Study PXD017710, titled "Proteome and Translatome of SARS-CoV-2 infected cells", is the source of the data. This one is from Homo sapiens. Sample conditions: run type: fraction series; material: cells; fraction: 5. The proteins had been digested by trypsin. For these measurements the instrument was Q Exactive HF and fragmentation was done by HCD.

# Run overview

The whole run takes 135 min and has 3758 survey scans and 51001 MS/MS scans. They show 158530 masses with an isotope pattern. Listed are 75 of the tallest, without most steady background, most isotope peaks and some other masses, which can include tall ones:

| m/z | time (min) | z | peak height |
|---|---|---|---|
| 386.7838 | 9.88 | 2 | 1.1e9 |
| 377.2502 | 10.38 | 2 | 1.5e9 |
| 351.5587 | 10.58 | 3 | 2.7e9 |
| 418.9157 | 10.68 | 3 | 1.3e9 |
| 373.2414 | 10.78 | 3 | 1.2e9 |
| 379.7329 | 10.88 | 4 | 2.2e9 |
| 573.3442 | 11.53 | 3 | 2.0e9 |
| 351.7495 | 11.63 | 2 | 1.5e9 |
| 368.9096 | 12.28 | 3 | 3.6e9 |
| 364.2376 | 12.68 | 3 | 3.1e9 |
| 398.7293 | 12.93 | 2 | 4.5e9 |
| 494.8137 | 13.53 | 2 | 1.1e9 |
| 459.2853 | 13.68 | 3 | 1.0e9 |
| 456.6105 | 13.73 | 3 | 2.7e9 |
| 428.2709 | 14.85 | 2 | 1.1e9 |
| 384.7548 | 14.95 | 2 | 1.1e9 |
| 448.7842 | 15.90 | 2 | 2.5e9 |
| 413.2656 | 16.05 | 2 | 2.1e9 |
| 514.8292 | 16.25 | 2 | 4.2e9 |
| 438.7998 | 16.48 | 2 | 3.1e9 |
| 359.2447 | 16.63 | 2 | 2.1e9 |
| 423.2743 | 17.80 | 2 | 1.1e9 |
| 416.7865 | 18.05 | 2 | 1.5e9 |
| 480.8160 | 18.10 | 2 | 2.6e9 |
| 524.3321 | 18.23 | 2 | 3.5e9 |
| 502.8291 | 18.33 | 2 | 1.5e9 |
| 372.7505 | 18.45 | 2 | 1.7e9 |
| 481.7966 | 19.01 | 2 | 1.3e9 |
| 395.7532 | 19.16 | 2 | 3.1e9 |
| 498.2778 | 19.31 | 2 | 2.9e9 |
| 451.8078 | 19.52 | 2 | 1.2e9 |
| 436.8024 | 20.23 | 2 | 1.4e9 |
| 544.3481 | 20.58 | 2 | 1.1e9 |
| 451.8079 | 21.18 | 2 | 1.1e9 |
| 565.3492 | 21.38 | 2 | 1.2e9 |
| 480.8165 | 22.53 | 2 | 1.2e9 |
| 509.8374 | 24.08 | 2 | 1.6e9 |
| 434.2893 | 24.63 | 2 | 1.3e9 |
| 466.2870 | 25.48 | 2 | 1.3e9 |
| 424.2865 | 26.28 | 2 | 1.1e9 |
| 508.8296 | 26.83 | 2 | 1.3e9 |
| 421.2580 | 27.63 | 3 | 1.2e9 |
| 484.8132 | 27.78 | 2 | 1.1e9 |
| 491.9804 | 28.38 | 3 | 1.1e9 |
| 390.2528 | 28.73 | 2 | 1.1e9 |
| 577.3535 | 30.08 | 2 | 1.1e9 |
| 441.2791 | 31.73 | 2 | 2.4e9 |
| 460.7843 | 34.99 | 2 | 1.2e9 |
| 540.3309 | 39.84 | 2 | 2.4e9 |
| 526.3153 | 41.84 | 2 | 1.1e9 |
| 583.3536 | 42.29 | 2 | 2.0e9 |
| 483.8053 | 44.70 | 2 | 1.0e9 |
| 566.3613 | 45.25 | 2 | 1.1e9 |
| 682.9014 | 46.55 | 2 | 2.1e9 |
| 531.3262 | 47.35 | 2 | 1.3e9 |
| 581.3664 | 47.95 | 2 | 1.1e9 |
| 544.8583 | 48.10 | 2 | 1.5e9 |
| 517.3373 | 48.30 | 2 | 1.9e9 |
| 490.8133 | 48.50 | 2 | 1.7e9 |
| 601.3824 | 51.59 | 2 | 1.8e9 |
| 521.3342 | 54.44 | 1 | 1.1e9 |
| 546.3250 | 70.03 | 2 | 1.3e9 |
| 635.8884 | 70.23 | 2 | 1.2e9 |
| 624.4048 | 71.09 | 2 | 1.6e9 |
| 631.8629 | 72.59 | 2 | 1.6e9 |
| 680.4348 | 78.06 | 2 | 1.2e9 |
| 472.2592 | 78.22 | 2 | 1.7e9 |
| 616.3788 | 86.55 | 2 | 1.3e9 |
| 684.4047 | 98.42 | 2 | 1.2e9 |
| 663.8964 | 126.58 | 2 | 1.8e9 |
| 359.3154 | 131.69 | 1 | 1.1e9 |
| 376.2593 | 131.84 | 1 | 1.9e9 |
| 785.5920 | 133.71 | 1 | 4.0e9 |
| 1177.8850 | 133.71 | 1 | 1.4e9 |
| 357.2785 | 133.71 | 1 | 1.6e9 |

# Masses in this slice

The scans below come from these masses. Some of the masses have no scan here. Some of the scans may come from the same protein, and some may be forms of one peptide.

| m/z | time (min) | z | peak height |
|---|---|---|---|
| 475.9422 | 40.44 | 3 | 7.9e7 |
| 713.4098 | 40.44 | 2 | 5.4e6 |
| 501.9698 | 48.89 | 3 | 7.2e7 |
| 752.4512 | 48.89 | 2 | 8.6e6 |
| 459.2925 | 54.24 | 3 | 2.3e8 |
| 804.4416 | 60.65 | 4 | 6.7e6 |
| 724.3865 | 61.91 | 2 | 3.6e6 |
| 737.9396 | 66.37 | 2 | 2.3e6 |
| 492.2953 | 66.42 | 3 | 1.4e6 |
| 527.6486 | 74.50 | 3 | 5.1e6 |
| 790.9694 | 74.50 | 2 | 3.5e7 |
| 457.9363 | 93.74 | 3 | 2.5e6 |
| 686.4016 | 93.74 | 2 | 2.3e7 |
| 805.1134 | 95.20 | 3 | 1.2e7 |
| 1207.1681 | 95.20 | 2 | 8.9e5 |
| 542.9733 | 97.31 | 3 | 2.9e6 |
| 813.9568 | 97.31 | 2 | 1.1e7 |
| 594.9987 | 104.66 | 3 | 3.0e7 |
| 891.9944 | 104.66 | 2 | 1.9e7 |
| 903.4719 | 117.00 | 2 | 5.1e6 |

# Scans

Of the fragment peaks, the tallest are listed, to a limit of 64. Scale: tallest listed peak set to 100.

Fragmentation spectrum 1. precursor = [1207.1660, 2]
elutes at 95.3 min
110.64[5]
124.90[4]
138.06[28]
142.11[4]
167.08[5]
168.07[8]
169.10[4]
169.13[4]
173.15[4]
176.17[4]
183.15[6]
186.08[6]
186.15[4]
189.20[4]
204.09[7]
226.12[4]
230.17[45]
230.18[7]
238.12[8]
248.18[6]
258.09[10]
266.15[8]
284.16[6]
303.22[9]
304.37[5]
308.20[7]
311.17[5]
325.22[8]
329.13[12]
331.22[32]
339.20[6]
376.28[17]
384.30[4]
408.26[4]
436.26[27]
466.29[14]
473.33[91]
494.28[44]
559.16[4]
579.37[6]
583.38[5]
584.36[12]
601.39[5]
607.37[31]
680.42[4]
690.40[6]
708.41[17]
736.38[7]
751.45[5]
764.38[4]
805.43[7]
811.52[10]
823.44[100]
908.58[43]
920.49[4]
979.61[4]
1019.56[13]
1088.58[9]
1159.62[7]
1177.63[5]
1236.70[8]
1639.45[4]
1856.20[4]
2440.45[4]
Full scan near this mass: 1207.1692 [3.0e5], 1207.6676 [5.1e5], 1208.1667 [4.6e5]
Match: [+229.1629]-TYITDPVSAPC[+57.0215]APPLQPK[+229.1629] (confident)
Source protein: Lipoma-preferred partner (LPP, Q93052)
Assignments: y1 = 376.28; y2 = 473.33; y3 = 601.39; y5 = 811.52; y6 = 908.58; y7 = 979.61; y9 = 1236.70; b1 = 331.22; b2 = 494.28; b3 = 607.37; b4 = 708.41; b5 = 823.44; b6 = 920.49; b7 = 1019.56; b9 = 1177.63; y3-H2O = 583.38; y3-NH3 = 584.36; b4-H2O = 690.40; b5-H2O = 805.43; b8-H2O = 1088.58; b9-H2O = 1159.62; a1 = 303.22; a2 = 466.29; a3 = 579.37; a4 = 680.42; int. AP = 169.10; int. QP = 226.12; int. PC[+57.0215] = 258.09; int. APP = 266.15; int. PVS = 284.16; int. PPL = 308.20; int. APC[+57.0215] = 329.13; int. PLQ = 339.20; int. PPLQ = 436.26; tag ion = 230.17

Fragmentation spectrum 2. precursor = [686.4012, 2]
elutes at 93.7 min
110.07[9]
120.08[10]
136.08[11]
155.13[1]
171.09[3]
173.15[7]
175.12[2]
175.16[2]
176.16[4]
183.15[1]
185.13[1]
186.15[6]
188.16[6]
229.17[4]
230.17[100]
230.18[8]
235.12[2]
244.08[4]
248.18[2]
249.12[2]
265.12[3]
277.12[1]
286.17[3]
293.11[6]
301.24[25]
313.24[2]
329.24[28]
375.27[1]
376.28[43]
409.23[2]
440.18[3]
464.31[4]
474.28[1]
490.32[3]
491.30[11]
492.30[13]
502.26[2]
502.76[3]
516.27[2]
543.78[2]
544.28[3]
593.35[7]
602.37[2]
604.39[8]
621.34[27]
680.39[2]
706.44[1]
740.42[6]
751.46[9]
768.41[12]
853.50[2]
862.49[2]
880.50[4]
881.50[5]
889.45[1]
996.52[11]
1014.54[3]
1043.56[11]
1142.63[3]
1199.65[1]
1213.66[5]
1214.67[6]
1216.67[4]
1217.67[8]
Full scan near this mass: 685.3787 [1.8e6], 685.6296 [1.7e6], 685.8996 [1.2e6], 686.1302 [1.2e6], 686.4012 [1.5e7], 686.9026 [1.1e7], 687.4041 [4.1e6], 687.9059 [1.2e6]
Match: [+229.1629]-VYEFLDK[+229.1629] (confident)
Source protein: 26S proteasome non-ATPase regulatory subunit 3 (PSMD3, O43242)
Assignments: y1 = 376.28; y2 = 491.30; y3 = 604.39; y4 = 751.46; y5 = 880.50; y6 = 1043.56; b1 = 329.24; b2 = 492.30; b3 = 621.34; b4 = 768.41; b5 = 881.50; b6 = 996.52; y2-NH3 = 474.28; y5-H2O = 862.49; a1 = 301.24; a2 = 464.31; a3 = 593.35; a4 = 740.42; a5 = 853.50; int. EF-CO = 249.12; int. YE-CO = 265.12; int. EF = 277.12; int. YE = 293.11; int. YEF = 440.18; Imm-F = 120.08; Imm-Y = 136.08; tag ion = 230.17

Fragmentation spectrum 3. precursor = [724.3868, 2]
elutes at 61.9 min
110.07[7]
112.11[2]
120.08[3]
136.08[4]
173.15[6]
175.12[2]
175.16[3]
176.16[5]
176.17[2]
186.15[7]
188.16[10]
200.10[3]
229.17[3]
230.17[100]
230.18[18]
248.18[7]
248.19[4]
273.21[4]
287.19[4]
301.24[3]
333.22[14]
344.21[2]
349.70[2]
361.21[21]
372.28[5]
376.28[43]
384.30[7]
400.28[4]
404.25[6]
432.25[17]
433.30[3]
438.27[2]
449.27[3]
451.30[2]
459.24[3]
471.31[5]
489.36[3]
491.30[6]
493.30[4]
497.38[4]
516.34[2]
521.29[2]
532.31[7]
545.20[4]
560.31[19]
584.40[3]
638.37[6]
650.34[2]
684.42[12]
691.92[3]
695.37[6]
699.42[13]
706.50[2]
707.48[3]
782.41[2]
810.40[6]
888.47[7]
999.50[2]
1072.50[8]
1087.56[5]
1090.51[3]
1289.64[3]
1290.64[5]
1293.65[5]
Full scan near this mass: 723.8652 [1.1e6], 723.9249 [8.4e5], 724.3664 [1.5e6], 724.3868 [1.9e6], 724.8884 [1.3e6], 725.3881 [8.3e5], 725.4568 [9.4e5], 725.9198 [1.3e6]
Match: [+229.1629]-MAQYSFDK[+229.1629] (confident)
Source protein: HEAT repeat-containing protein 5B (HEATR5B, Q9P2D3)
Assignments: y1 = 376.28; y2 = 491.30; y3 = 638.37; y5 = 888.47; y7 = 1087.56; b1 = 361.21; b2 = 432.25; b3 = 560.31; b5 = 810.40; b7 = 1072.50; y6-NH3 = 999.50; a1 = 333.22; a2 = 404.25; a3 = 532.31; a5 = 782.41; Imm-F = 120.08; Imm-Y = 136.08; tag ion = 230.17

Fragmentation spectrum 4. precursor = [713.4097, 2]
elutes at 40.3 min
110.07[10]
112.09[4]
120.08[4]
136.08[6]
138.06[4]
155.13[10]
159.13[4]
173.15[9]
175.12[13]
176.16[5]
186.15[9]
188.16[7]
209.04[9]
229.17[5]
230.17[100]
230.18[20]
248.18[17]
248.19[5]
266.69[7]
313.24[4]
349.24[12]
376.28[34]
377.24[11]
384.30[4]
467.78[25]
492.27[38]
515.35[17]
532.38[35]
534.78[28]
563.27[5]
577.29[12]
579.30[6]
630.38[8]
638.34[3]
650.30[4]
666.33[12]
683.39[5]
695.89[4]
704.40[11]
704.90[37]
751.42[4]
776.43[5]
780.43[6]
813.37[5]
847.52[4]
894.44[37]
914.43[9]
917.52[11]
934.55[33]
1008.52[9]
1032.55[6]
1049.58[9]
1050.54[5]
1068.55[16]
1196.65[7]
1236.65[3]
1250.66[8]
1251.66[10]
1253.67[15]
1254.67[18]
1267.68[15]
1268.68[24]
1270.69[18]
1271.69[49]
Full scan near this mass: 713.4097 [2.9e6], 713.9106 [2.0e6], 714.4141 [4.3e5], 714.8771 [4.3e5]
Match: [+229.1629]-FDSSLDRK[+229.1629] (confident)
Source protein: Peptidyl-prolyl cis-trans isomerase FKBP4 (FKBP4, Q02790)
Assignments: y1 = 376.28; y2 = 532.38; y5 = 847.52; y6 = 934.55; y6++ = 467.78; y7 = 1049.58; b1 = 377.24; b2 = 492.27; b3 = 579.30; b4 = 666.33; b6 = 894.44; b7 = 1050.54; y2-NH3 = 515.35; y3-NH3 = 630.38; y6-NH3 = 917.52; a1 = 349.24; a4 = 638.34; prec-H2O++ = 704.40; prec-NH3++ = 704.90; Imm-R-NH3 = 112.09; Imm-F = 120.08; tag ion = 230.17

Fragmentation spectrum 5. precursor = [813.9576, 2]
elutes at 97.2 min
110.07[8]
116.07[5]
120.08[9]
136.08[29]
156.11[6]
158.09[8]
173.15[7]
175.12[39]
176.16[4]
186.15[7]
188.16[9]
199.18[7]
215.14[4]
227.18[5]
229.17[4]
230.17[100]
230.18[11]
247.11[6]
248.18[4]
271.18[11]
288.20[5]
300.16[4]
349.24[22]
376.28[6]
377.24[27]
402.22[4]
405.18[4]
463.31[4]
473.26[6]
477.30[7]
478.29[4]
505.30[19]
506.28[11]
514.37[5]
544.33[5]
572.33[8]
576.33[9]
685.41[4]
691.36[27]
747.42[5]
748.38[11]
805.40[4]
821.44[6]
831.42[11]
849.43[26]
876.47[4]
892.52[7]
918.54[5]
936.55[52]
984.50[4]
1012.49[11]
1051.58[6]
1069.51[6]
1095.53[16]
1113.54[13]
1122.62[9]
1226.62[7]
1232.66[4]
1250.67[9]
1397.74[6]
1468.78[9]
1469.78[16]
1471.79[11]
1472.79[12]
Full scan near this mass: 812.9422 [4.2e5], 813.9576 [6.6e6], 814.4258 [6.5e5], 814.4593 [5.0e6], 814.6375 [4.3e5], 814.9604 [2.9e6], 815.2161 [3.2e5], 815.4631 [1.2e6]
Match: [+229.1629]-FQADGTYTLIIR (confident)
Source protein: 26S proteasome non-ATPase regulatory subunit 3 (PSMD3, O43242)
Assignments: y1 = 175.12; y2 = 288.20; y4 = 514.37; y8 = 936.55; y9 = 1051.58; y10 = 1122.62; y11 = 1250.67; b1 = 377.24; b2 = 505.30; b3 = 576.33; b4 = 691.36; b5 = 748.38; b6 = 849.43; b7 = 1012.49; b8 = 1113.54; b9 = 1226.62; y1-NH3 = 158.09; y2-NH3 = 271.18; y8-H2O = 918.54; y11-H2O = 1232.66; b6-H2O = 831.42; b8-H2O = 1095.53; a1 = 349.24; a2 = 477.30; a6 = 821.44; a7 = 984.50; int. LI-CO = 199.18; int. TL = 215.14; int. LI = 227.18; Imm-F = 120.08; Imm-Y = 136.08; tag ion = 230.17

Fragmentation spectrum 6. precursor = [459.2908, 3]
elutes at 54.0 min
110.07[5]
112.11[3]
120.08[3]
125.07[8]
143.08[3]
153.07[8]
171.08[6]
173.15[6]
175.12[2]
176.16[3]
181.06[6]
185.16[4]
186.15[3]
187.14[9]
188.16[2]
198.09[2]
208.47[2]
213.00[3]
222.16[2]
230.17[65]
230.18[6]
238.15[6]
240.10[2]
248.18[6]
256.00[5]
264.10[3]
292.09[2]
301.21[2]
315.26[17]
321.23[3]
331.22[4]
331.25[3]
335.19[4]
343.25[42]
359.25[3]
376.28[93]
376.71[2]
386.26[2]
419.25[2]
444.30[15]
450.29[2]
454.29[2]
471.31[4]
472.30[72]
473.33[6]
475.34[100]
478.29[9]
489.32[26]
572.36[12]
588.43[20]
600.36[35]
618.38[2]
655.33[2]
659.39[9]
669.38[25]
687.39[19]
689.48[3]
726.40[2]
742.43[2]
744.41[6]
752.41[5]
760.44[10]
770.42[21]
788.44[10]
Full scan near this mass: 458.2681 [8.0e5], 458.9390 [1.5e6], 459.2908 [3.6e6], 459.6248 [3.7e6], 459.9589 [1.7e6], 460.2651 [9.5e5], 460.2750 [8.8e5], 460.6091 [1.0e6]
Match: [+229.1629]-LEQSTIVK[+229.1629] (confident)
Source protein: Peptidyl-prolyl cis-trans isomerase FKBP4 (FKBP4, Q02790)
Assignments: y1 = 376.28; y2 = 475.34; y3 = 588.43; y4 = 689.48; b1 = 343.25; b2 = 472.30; b3 = 600.36; b4 = 687.39; b5 = 788.44; y1-NH3 = 359.25; b2-H2O = 454.29; b4-H2O = 669.38; b5-H2O = 770.42; a1 = 315.26; a2 = 444.30; a3 = 572.36; a4 = 659.39; a5 = 760.44; tag ion = 230.17

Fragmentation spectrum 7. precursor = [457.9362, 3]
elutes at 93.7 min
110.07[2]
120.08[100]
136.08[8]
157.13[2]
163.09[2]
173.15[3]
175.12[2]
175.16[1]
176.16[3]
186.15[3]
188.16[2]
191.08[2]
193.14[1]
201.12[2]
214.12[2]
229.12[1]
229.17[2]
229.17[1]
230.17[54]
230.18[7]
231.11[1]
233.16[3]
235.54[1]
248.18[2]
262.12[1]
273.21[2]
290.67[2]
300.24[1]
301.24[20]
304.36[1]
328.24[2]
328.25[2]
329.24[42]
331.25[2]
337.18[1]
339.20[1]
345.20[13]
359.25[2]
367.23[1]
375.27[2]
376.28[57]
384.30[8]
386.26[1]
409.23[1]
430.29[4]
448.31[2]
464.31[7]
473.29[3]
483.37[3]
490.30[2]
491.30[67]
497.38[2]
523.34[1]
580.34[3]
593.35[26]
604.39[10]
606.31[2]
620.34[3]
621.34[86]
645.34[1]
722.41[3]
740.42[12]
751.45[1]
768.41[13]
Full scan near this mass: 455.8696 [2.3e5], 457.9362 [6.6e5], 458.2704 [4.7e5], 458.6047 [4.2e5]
Same neutral mass as scan 2, at another charge and at about the same time. Shared peaks include that scan's b1, b3, b4, y1, y2, y3 and y4.
Match: [+229.1629]-VYEFLDK[+229.1629] (probable)
Source protein: 26S proteasome non-ATPase regulatory subunit 3 (PSMD3, O43242)
Assignments: y1 = 376.28; y2 = 491.30; y3 = 604.39; y4 = 751.45; b1 = 329.24; b3 = 621.34; b4 = 768.41; y1-NH3 = 359.25; y2-H2O = 473.29; y4-H2O++ = 367.23; a1 = 301.24; a2 = 464.31; a3 = 593.35; a4 = 740.42; int. LD-CO = 201.12; int. LD = 229.12; Imm-F = 120.08; Imm-Y = 136.08; tag ion = 230.17

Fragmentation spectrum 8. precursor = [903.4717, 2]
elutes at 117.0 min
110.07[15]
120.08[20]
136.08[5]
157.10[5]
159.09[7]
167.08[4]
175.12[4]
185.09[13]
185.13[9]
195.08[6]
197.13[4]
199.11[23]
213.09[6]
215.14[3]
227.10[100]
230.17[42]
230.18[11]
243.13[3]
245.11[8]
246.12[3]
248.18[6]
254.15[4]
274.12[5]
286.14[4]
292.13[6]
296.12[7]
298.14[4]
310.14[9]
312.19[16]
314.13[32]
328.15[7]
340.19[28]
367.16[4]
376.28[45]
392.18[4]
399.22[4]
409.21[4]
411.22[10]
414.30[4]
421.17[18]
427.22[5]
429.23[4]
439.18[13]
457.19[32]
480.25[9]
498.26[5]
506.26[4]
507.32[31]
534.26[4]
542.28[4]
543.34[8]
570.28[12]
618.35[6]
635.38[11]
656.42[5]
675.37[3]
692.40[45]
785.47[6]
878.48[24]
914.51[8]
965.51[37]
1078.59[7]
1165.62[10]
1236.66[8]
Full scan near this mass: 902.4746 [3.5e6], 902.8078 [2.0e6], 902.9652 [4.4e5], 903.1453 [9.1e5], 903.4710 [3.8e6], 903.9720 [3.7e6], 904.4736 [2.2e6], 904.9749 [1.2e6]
Match: [+42.0106]-TSPEIASLSWGQMK[+229.1629] (confident)
Source protein: Mth938 domain-containing protein (AAMDC, Q9H7C9)
Assignments: y1 = 376.28; y2 = 507.32; y3 = 635.38; y4 = 692.40; y5 = 878.48; y6 = 965.51; y7 = 1078.59; y8 = 1165.62; y9 = 1236.66; y10++ = 675.37; b3 = 328.15; b4 = 457.19; b5 = 570.28; y3-NH3 = 618.35; b2-H2O = 213.09; b3-H2O = 310.14; b4-H2O = 439.18; a5 = 542.28; int. SPE-H2O = 296.12; int. SPE = 314.13; int. PEI = 340.19; int. PEIA = 411.22; int. SPEI = 427.22; int. PEIAS = 498.26; Imm-W = 159.09; tag ion = 230.17

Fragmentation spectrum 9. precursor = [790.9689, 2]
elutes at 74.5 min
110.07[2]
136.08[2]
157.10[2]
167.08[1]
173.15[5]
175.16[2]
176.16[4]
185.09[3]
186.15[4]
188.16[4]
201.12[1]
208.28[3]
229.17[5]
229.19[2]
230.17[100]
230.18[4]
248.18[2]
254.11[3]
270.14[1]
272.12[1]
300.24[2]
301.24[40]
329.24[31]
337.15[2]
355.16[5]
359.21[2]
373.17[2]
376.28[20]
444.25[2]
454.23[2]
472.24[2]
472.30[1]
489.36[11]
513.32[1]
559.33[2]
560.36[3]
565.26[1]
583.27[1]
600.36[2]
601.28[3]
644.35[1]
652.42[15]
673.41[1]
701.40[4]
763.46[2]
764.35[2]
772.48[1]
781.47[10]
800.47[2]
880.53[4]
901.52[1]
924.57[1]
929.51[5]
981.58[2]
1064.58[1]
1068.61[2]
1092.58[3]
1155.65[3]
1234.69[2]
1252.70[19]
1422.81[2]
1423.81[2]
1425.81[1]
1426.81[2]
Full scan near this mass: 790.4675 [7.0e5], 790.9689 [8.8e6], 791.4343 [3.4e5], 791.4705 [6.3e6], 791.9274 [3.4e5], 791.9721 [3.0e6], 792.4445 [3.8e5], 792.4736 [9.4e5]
Match: [+229.1629]-VPSSTVEYLK[+229.1629] (confident)
Source protein: Mth938 domain-containing protein (AAMDC, Q9H7C9)
Assignments: y1 = 376.28; y2 = 489.36; y3 = 652.42; y4 = 781.47; y5 = 880.53; y6 = 981.58; y7 = 1068.61; y8 = 1155.65; y9 = 1252.70; b1 = 329.24; b3 = 513.32; b4 = 600.36; b5 = 701.40; b6 = 800.47; b7 = 929.51; b8 = 1092.58; y4-H2O = 763.46; y9-H2O = 1234.69; a1 = 301.24; a5 = 673.41; a6 = 772.48; a7 = 901.52; a8 = 1064.58; int. PS-CO = 157.10; int. PS-H2O = 167.08; int. PS = 185.09; int. TV = 201.12; int. PSS-H2O = 254.11; int. PSS = 272.12; int. PSST = 373.17; int. PSSTV = 472.24; int. PSSTVE = 601.28; Imm-Y = 136.08; tag ion = 230.17

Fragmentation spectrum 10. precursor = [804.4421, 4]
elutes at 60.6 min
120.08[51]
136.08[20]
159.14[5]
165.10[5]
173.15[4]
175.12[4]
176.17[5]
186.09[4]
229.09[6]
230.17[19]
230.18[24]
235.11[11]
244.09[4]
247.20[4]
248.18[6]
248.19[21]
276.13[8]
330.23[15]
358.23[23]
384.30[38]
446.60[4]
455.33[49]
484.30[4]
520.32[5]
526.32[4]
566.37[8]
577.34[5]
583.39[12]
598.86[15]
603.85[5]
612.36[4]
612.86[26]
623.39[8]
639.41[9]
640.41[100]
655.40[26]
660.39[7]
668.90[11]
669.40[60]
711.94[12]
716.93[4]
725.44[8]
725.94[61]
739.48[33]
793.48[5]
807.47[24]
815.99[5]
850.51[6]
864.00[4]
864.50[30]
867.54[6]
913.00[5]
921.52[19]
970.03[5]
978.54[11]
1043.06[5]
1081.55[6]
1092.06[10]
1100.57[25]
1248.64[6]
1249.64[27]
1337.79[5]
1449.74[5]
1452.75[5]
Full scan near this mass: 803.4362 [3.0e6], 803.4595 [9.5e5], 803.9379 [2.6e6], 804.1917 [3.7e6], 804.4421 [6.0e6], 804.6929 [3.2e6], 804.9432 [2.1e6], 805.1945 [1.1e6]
Match: no peptide assigned

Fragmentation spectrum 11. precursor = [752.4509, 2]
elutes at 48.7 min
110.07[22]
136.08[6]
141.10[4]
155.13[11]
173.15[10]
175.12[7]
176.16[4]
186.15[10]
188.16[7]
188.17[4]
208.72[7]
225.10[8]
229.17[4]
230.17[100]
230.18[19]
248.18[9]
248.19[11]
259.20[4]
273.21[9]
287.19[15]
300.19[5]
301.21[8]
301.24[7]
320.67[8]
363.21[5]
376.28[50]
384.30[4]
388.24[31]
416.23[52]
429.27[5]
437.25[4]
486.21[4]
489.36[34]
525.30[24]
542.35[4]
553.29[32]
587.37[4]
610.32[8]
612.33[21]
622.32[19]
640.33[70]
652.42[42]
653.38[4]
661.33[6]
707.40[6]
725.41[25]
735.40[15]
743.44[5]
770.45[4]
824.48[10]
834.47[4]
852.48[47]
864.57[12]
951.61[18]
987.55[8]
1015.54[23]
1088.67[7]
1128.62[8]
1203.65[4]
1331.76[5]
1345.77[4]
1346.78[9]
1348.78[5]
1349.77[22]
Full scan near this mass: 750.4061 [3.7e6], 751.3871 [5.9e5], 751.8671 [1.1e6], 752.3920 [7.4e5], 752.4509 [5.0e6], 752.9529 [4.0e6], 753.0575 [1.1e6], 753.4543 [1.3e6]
Match: [+229.1629]-GEHSIVYLK[+229.1629] (confident)
Source protein: Peptidyl-prolyl cis-trans isomerase FKBP4 (FKBP4, Q02790)
Assignments: y1 = 376.28; y2 = 489.36; y3 = 652.42; y5 = 864.57; y6 = 951.61; y7 = 1088.67; b1 = 287.19; b2 = 416.23; b3 = 553.29; b4 = 640.33; b4++ = 320.67; b6 = 852.48; b7 = 1015.54; b8 = 1128.62; b4-H2O = 622.32; b5-H2O = 735.40; b6-H2O = 834.47; a1 = 259.20; a2 = 388.24; a3 = 525.30; a4 = 612.33; a6 = 824.48; a7 = 987.55; prec-H2O++ = 743.44; int. HS = 225.10; int. SIV = 300.19; int. HSIV = 437.25; Imm-H = 110.07; Imm-Y = 136.08; tag ion = 230.17

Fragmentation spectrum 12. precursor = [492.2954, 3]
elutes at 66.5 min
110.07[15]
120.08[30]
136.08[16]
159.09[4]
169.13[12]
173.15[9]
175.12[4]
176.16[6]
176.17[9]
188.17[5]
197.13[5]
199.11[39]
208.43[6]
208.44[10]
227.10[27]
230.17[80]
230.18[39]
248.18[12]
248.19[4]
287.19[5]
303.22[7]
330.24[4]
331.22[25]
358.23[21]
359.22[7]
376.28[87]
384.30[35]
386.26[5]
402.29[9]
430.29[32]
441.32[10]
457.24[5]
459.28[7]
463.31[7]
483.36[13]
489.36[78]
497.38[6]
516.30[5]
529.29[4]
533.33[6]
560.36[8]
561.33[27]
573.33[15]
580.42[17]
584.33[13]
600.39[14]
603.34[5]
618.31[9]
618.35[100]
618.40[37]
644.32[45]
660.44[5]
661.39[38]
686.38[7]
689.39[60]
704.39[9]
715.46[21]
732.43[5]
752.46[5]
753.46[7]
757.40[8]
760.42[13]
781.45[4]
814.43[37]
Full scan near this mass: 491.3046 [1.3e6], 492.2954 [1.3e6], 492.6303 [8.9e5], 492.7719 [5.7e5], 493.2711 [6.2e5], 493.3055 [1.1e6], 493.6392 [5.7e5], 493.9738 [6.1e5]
Match: [+229.1629]-TVMGAAPELK[+229.1629] (confident)
Source protein: HEAT repeat-containing protein 5B (HEATR5B, Q9P2D3)
Assignments: y1 = 376.28; y2 = 489.36; y3 = 618.40; y4 = 715.46; y4++ = 358.23; b1 = 331.22; b2 = 430.29; b3 = 561.33; b4 = 618.35; b5 = 689.39; b6 = 760.42; y3-H2O = 600.39; a1 = 303.22; a2 = 402.29; a3 = 533.33; a5 = 661.39; a6 = 732.43; int. PE-CO = 199.11; int. PE = 227.10; tag ion = 230.17

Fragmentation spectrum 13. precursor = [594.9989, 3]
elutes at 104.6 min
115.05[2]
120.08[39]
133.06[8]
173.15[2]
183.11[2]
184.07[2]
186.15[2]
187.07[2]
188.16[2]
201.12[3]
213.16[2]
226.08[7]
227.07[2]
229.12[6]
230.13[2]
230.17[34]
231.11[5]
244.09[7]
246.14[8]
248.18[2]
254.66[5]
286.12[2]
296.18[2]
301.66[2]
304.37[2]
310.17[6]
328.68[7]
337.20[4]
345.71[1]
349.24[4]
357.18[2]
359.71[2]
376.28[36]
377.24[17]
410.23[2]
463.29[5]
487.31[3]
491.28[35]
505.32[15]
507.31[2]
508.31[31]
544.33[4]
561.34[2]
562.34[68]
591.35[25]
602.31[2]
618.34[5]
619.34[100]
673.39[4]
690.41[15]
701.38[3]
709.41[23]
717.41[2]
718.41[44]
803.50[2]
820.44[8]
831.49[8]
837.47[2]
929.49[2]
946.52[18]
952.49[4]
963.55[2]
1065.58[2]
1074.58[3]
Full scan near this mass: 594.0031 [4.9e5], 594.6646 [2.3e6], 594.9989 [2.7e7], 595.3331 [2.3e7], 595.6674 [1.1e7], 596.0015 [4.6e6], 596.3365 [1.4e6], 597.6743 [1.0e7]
Match: [+229.1629]-FNQVLDQFGEK[+229.1629] (confident)
Source protein: 26S proteasome non-ATPase regulatory subunit 3 (PSMD3, O43242)
Assignments: y1 = 376.28; y2 = 505.32; y3 = 562.34; y4 = 709.41; y5 = 837.47; y6 = 952.49; y7 = 1065.58; b1 = 377.24; b2 = 491.28; b3 = 619.34; b4 = 718.41; b5 = 831.49; b6 = 946.52; b7 = 1074.58; y2-H2O = 487.31; y3-H2O = 544.33; y5-NH3 = 820.44; y5-H2O++ = 410.23; b3-NH3 = 602.31; b4-NH3 = 701.38; b6-NH3 = 929.49; a1 = 349.24; a2 = 463.29; a3 = 591.35; a4 = 690.41; a5 = 803.50; int. GE = 187.07; int. LD-CO = 201.12; int. VL = 213.16; int. LD = 229.12; int. DQ = 244.09; int. LDQ = 357.18; Imm-F = 120.08; tag ion = 230.17

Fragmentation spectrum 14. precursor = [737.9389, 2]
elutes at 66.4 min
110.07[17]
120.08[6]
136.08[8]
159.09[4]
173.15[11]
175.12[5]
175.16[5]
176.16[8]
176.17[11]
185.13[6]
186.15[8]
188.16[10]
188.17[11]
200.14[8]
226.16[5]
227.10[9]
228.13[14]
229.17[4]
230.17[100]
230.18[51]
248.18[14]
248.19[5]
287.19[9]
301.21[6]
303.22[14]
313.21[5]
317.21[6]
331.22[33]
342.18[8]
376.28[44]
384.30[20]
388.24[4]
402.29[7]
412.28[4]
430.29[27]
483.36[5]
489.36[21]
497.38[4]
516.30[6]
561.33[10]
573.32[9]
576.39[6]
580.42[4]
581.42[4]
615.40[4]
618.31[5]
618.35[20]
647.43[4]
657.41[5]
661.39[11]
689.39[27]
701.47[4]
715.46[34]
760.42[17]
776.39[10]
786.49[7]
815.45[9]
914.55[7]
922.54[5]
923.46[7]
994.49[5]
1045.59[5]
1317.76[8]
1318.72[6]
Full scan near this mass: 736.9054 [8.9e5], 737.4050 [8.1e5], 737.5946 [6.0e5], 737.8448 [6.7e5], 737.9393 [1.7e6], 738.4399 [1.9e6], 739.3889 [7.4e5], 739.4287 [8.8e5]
Same neutral mass as scan 12, in a different charge state and at about the same time. Shared peaks include that scan's b2, b3, b4, b5, b6, y1, y2 and y4.
Match: [+229.1629]-TVMGAAPELK[+229.1629] (confident)
Source protein: HEAT repeat-containing protein 5B (HEATR5B, Q9P2D3)
Assignments: y1 = 376.28; y2 = 489.36; y4 = 715.46; y5 = 786.49; y7 = 914.55; y8 = 1045.59; b1 = 331.22; b2 = 430.29; b3 = 561.33; b4 = 618.35; b5 = 689.39; b6 = 760.42; b2-H2O = 412.28; a1 = 303.22; a2 = 402.29; a5 = 661.39; tag ion = 230.17

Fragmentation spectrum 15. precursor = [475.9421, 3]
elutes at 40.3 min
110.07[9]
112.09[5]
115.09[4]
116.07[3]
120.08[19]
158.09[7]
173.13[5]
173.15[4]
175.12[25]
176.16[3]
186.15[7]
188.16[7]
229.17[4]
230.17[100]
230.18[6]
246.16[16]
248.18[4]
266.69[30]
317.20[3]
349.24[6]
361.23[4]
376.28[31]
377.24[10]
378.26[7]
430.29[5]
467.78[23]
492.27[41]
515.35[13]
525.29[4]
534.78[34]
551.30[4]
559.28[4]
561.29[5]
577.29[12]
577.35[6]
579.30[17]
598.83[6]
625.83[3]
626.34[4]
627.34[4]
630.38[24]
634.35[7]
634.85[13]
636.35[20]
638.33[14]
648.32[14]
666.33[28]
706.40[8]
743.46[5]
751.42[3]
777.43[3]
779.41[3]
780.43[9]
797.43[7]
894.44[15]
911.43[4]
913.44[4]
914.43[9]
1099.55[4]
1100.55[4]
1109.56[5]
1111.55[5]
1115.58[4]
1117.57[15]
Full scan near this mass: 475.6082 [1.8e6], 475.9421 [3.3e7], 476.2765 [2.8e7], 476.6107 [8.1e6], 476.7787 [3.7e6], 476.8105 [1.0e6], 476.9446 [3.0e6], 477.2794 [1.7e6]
The same neutral mass as scan 4, at another charge and at about the same time. Recurring here: scan 4's b1, b2, b3, b4, b6, y1 and y6++.
Match: [+229.1629]-FDSSLDRK[+229.1629] (confident)
Source protein: Peptidyl-prolyl cis-trans isomerase FKBP4 (FKBP4, Q02790)
Assignments: y1 = 376.28; y2++ = 266.69; y6++ = 467.78; y7++ = 525.29; b1 = 377.24; b2 = 492.27; b3 = 579.30; b4 = 666.33; b5 = 779.41; b6 = 894.44; y2-NH3 = 515.35; y3-NH3 = 630.38; y4-NH3 = 743.46; b3-H2O = 561.29; b4-H2O = 648.32; a1 = 349.24; a3 = 551.30; a4 = 638.33; a5 = 751.42; Imm-R-NH3 = 112.09; Imm-F = 120.08; tag ion = 230.17

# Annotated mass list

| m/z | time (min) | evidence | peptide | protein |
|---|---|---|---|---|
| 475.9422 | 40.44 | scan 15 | [+229.1629]-FDSSLDRK[+229.1629] | FKBP4 |
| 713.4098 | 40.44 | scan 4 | [+229.1629]-FDSSLDRK[+229.1629] | FKBP4 |
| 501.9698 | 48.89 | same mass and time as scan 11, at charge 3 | [+229.1629]-GEHSIVYLK[+229.1629] | FKBP4 |
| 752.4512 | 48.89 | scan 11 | [+229.1629]-GEHSIVYLK[+229.1629] | FKBP4 |
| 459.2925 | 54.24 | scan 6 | [+229.1629]-LEQSTIVK[+229.1629] | FKBP4 |
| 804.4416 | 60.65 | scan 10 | unknown | - |
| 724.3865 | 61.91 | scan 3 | [+229.1629]-MAQYSFDK[+229.1629] | HEATR5B |
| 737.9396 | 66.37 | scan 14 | [+229.1629]-TVMGAAPELK[+229.1629] | HEATR5B |
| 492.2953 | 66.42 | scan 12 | [+229.1629]-TVMGAAPELK[+229.1629] | HEATR5B |
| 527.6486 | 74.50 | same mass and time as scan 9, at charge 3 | [+229.1629]-VPSSTVEYLK[+229.1629] | AAMDC |
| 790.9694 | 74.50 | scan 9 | [+229.1629]-VPSSTVEYLK[+229.1629] | AAMDC |
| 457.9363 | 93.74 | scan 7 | [+229.1629]-VYEFLDK[+229.1629] | PSMD3 |
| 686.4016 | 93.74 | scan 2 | [+229.1629]-VYEFLDK[+229.1629] | PSMD3 |
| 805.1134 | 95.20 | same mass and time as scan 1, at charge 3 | [+229.1629]-TYITDPVSAPC[+57.0215]APPLQPK[+229.1629] | LPP |
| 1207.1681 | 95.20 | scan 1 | [+229.1629]-TYITDPVSAPC[+57.0215]APPLQPK[+229.1629] | LPP |
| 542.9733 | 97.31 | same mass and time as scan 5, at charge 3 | [+229.1629]-FQADGTYTLIIR | PSMD3 |
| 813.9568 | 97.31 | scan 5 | [+229.1629]-FQADGTYTLIIR | PSMD3 |
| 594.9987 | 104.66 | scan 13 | [+229.1629]-FNQVLDQFGEK[+229.1629] | PSMD3 |
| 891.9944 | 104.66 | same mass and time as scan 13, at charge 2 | [+229.1629]-FNQVLDQFGEK[+229.1629] | PSMD3 |
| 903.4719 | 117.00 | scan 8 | [+42.0106]-TSPEIASLSWGQMK[+229.1629] | AAMDC |

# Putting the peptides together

- Scans 2, 5, 7 and 13: 3 peptides of 26S proteasome non-ATPase regulatory subunit 3 (PSMD3, O43242). These scans cover residues 217-223 and 375-397 of its 534 residues.
- Scans 3, 12 and 14: 2 peptides of HEAT repeat-containing protein 5B (HEATR5B, Q9P2D3). These scans cover residues 892-899 and 2023-2032 of its 2071 residues.
- Scans 4, 6, 11 and 15: 3 peptides of Peptidyl-prolyl cis-trans isomerase FKBP4 (FKBP4, Q02790). These scans cover residues 67-74, 214-222 and 267-274 of its 459 residues.
- Scans 8 and 9: 2 peptides of Mth938 domain-containing protein (AAMDC, Q9H7C9). These scans cover residues 2-15 and 77-86 of its 122 residues.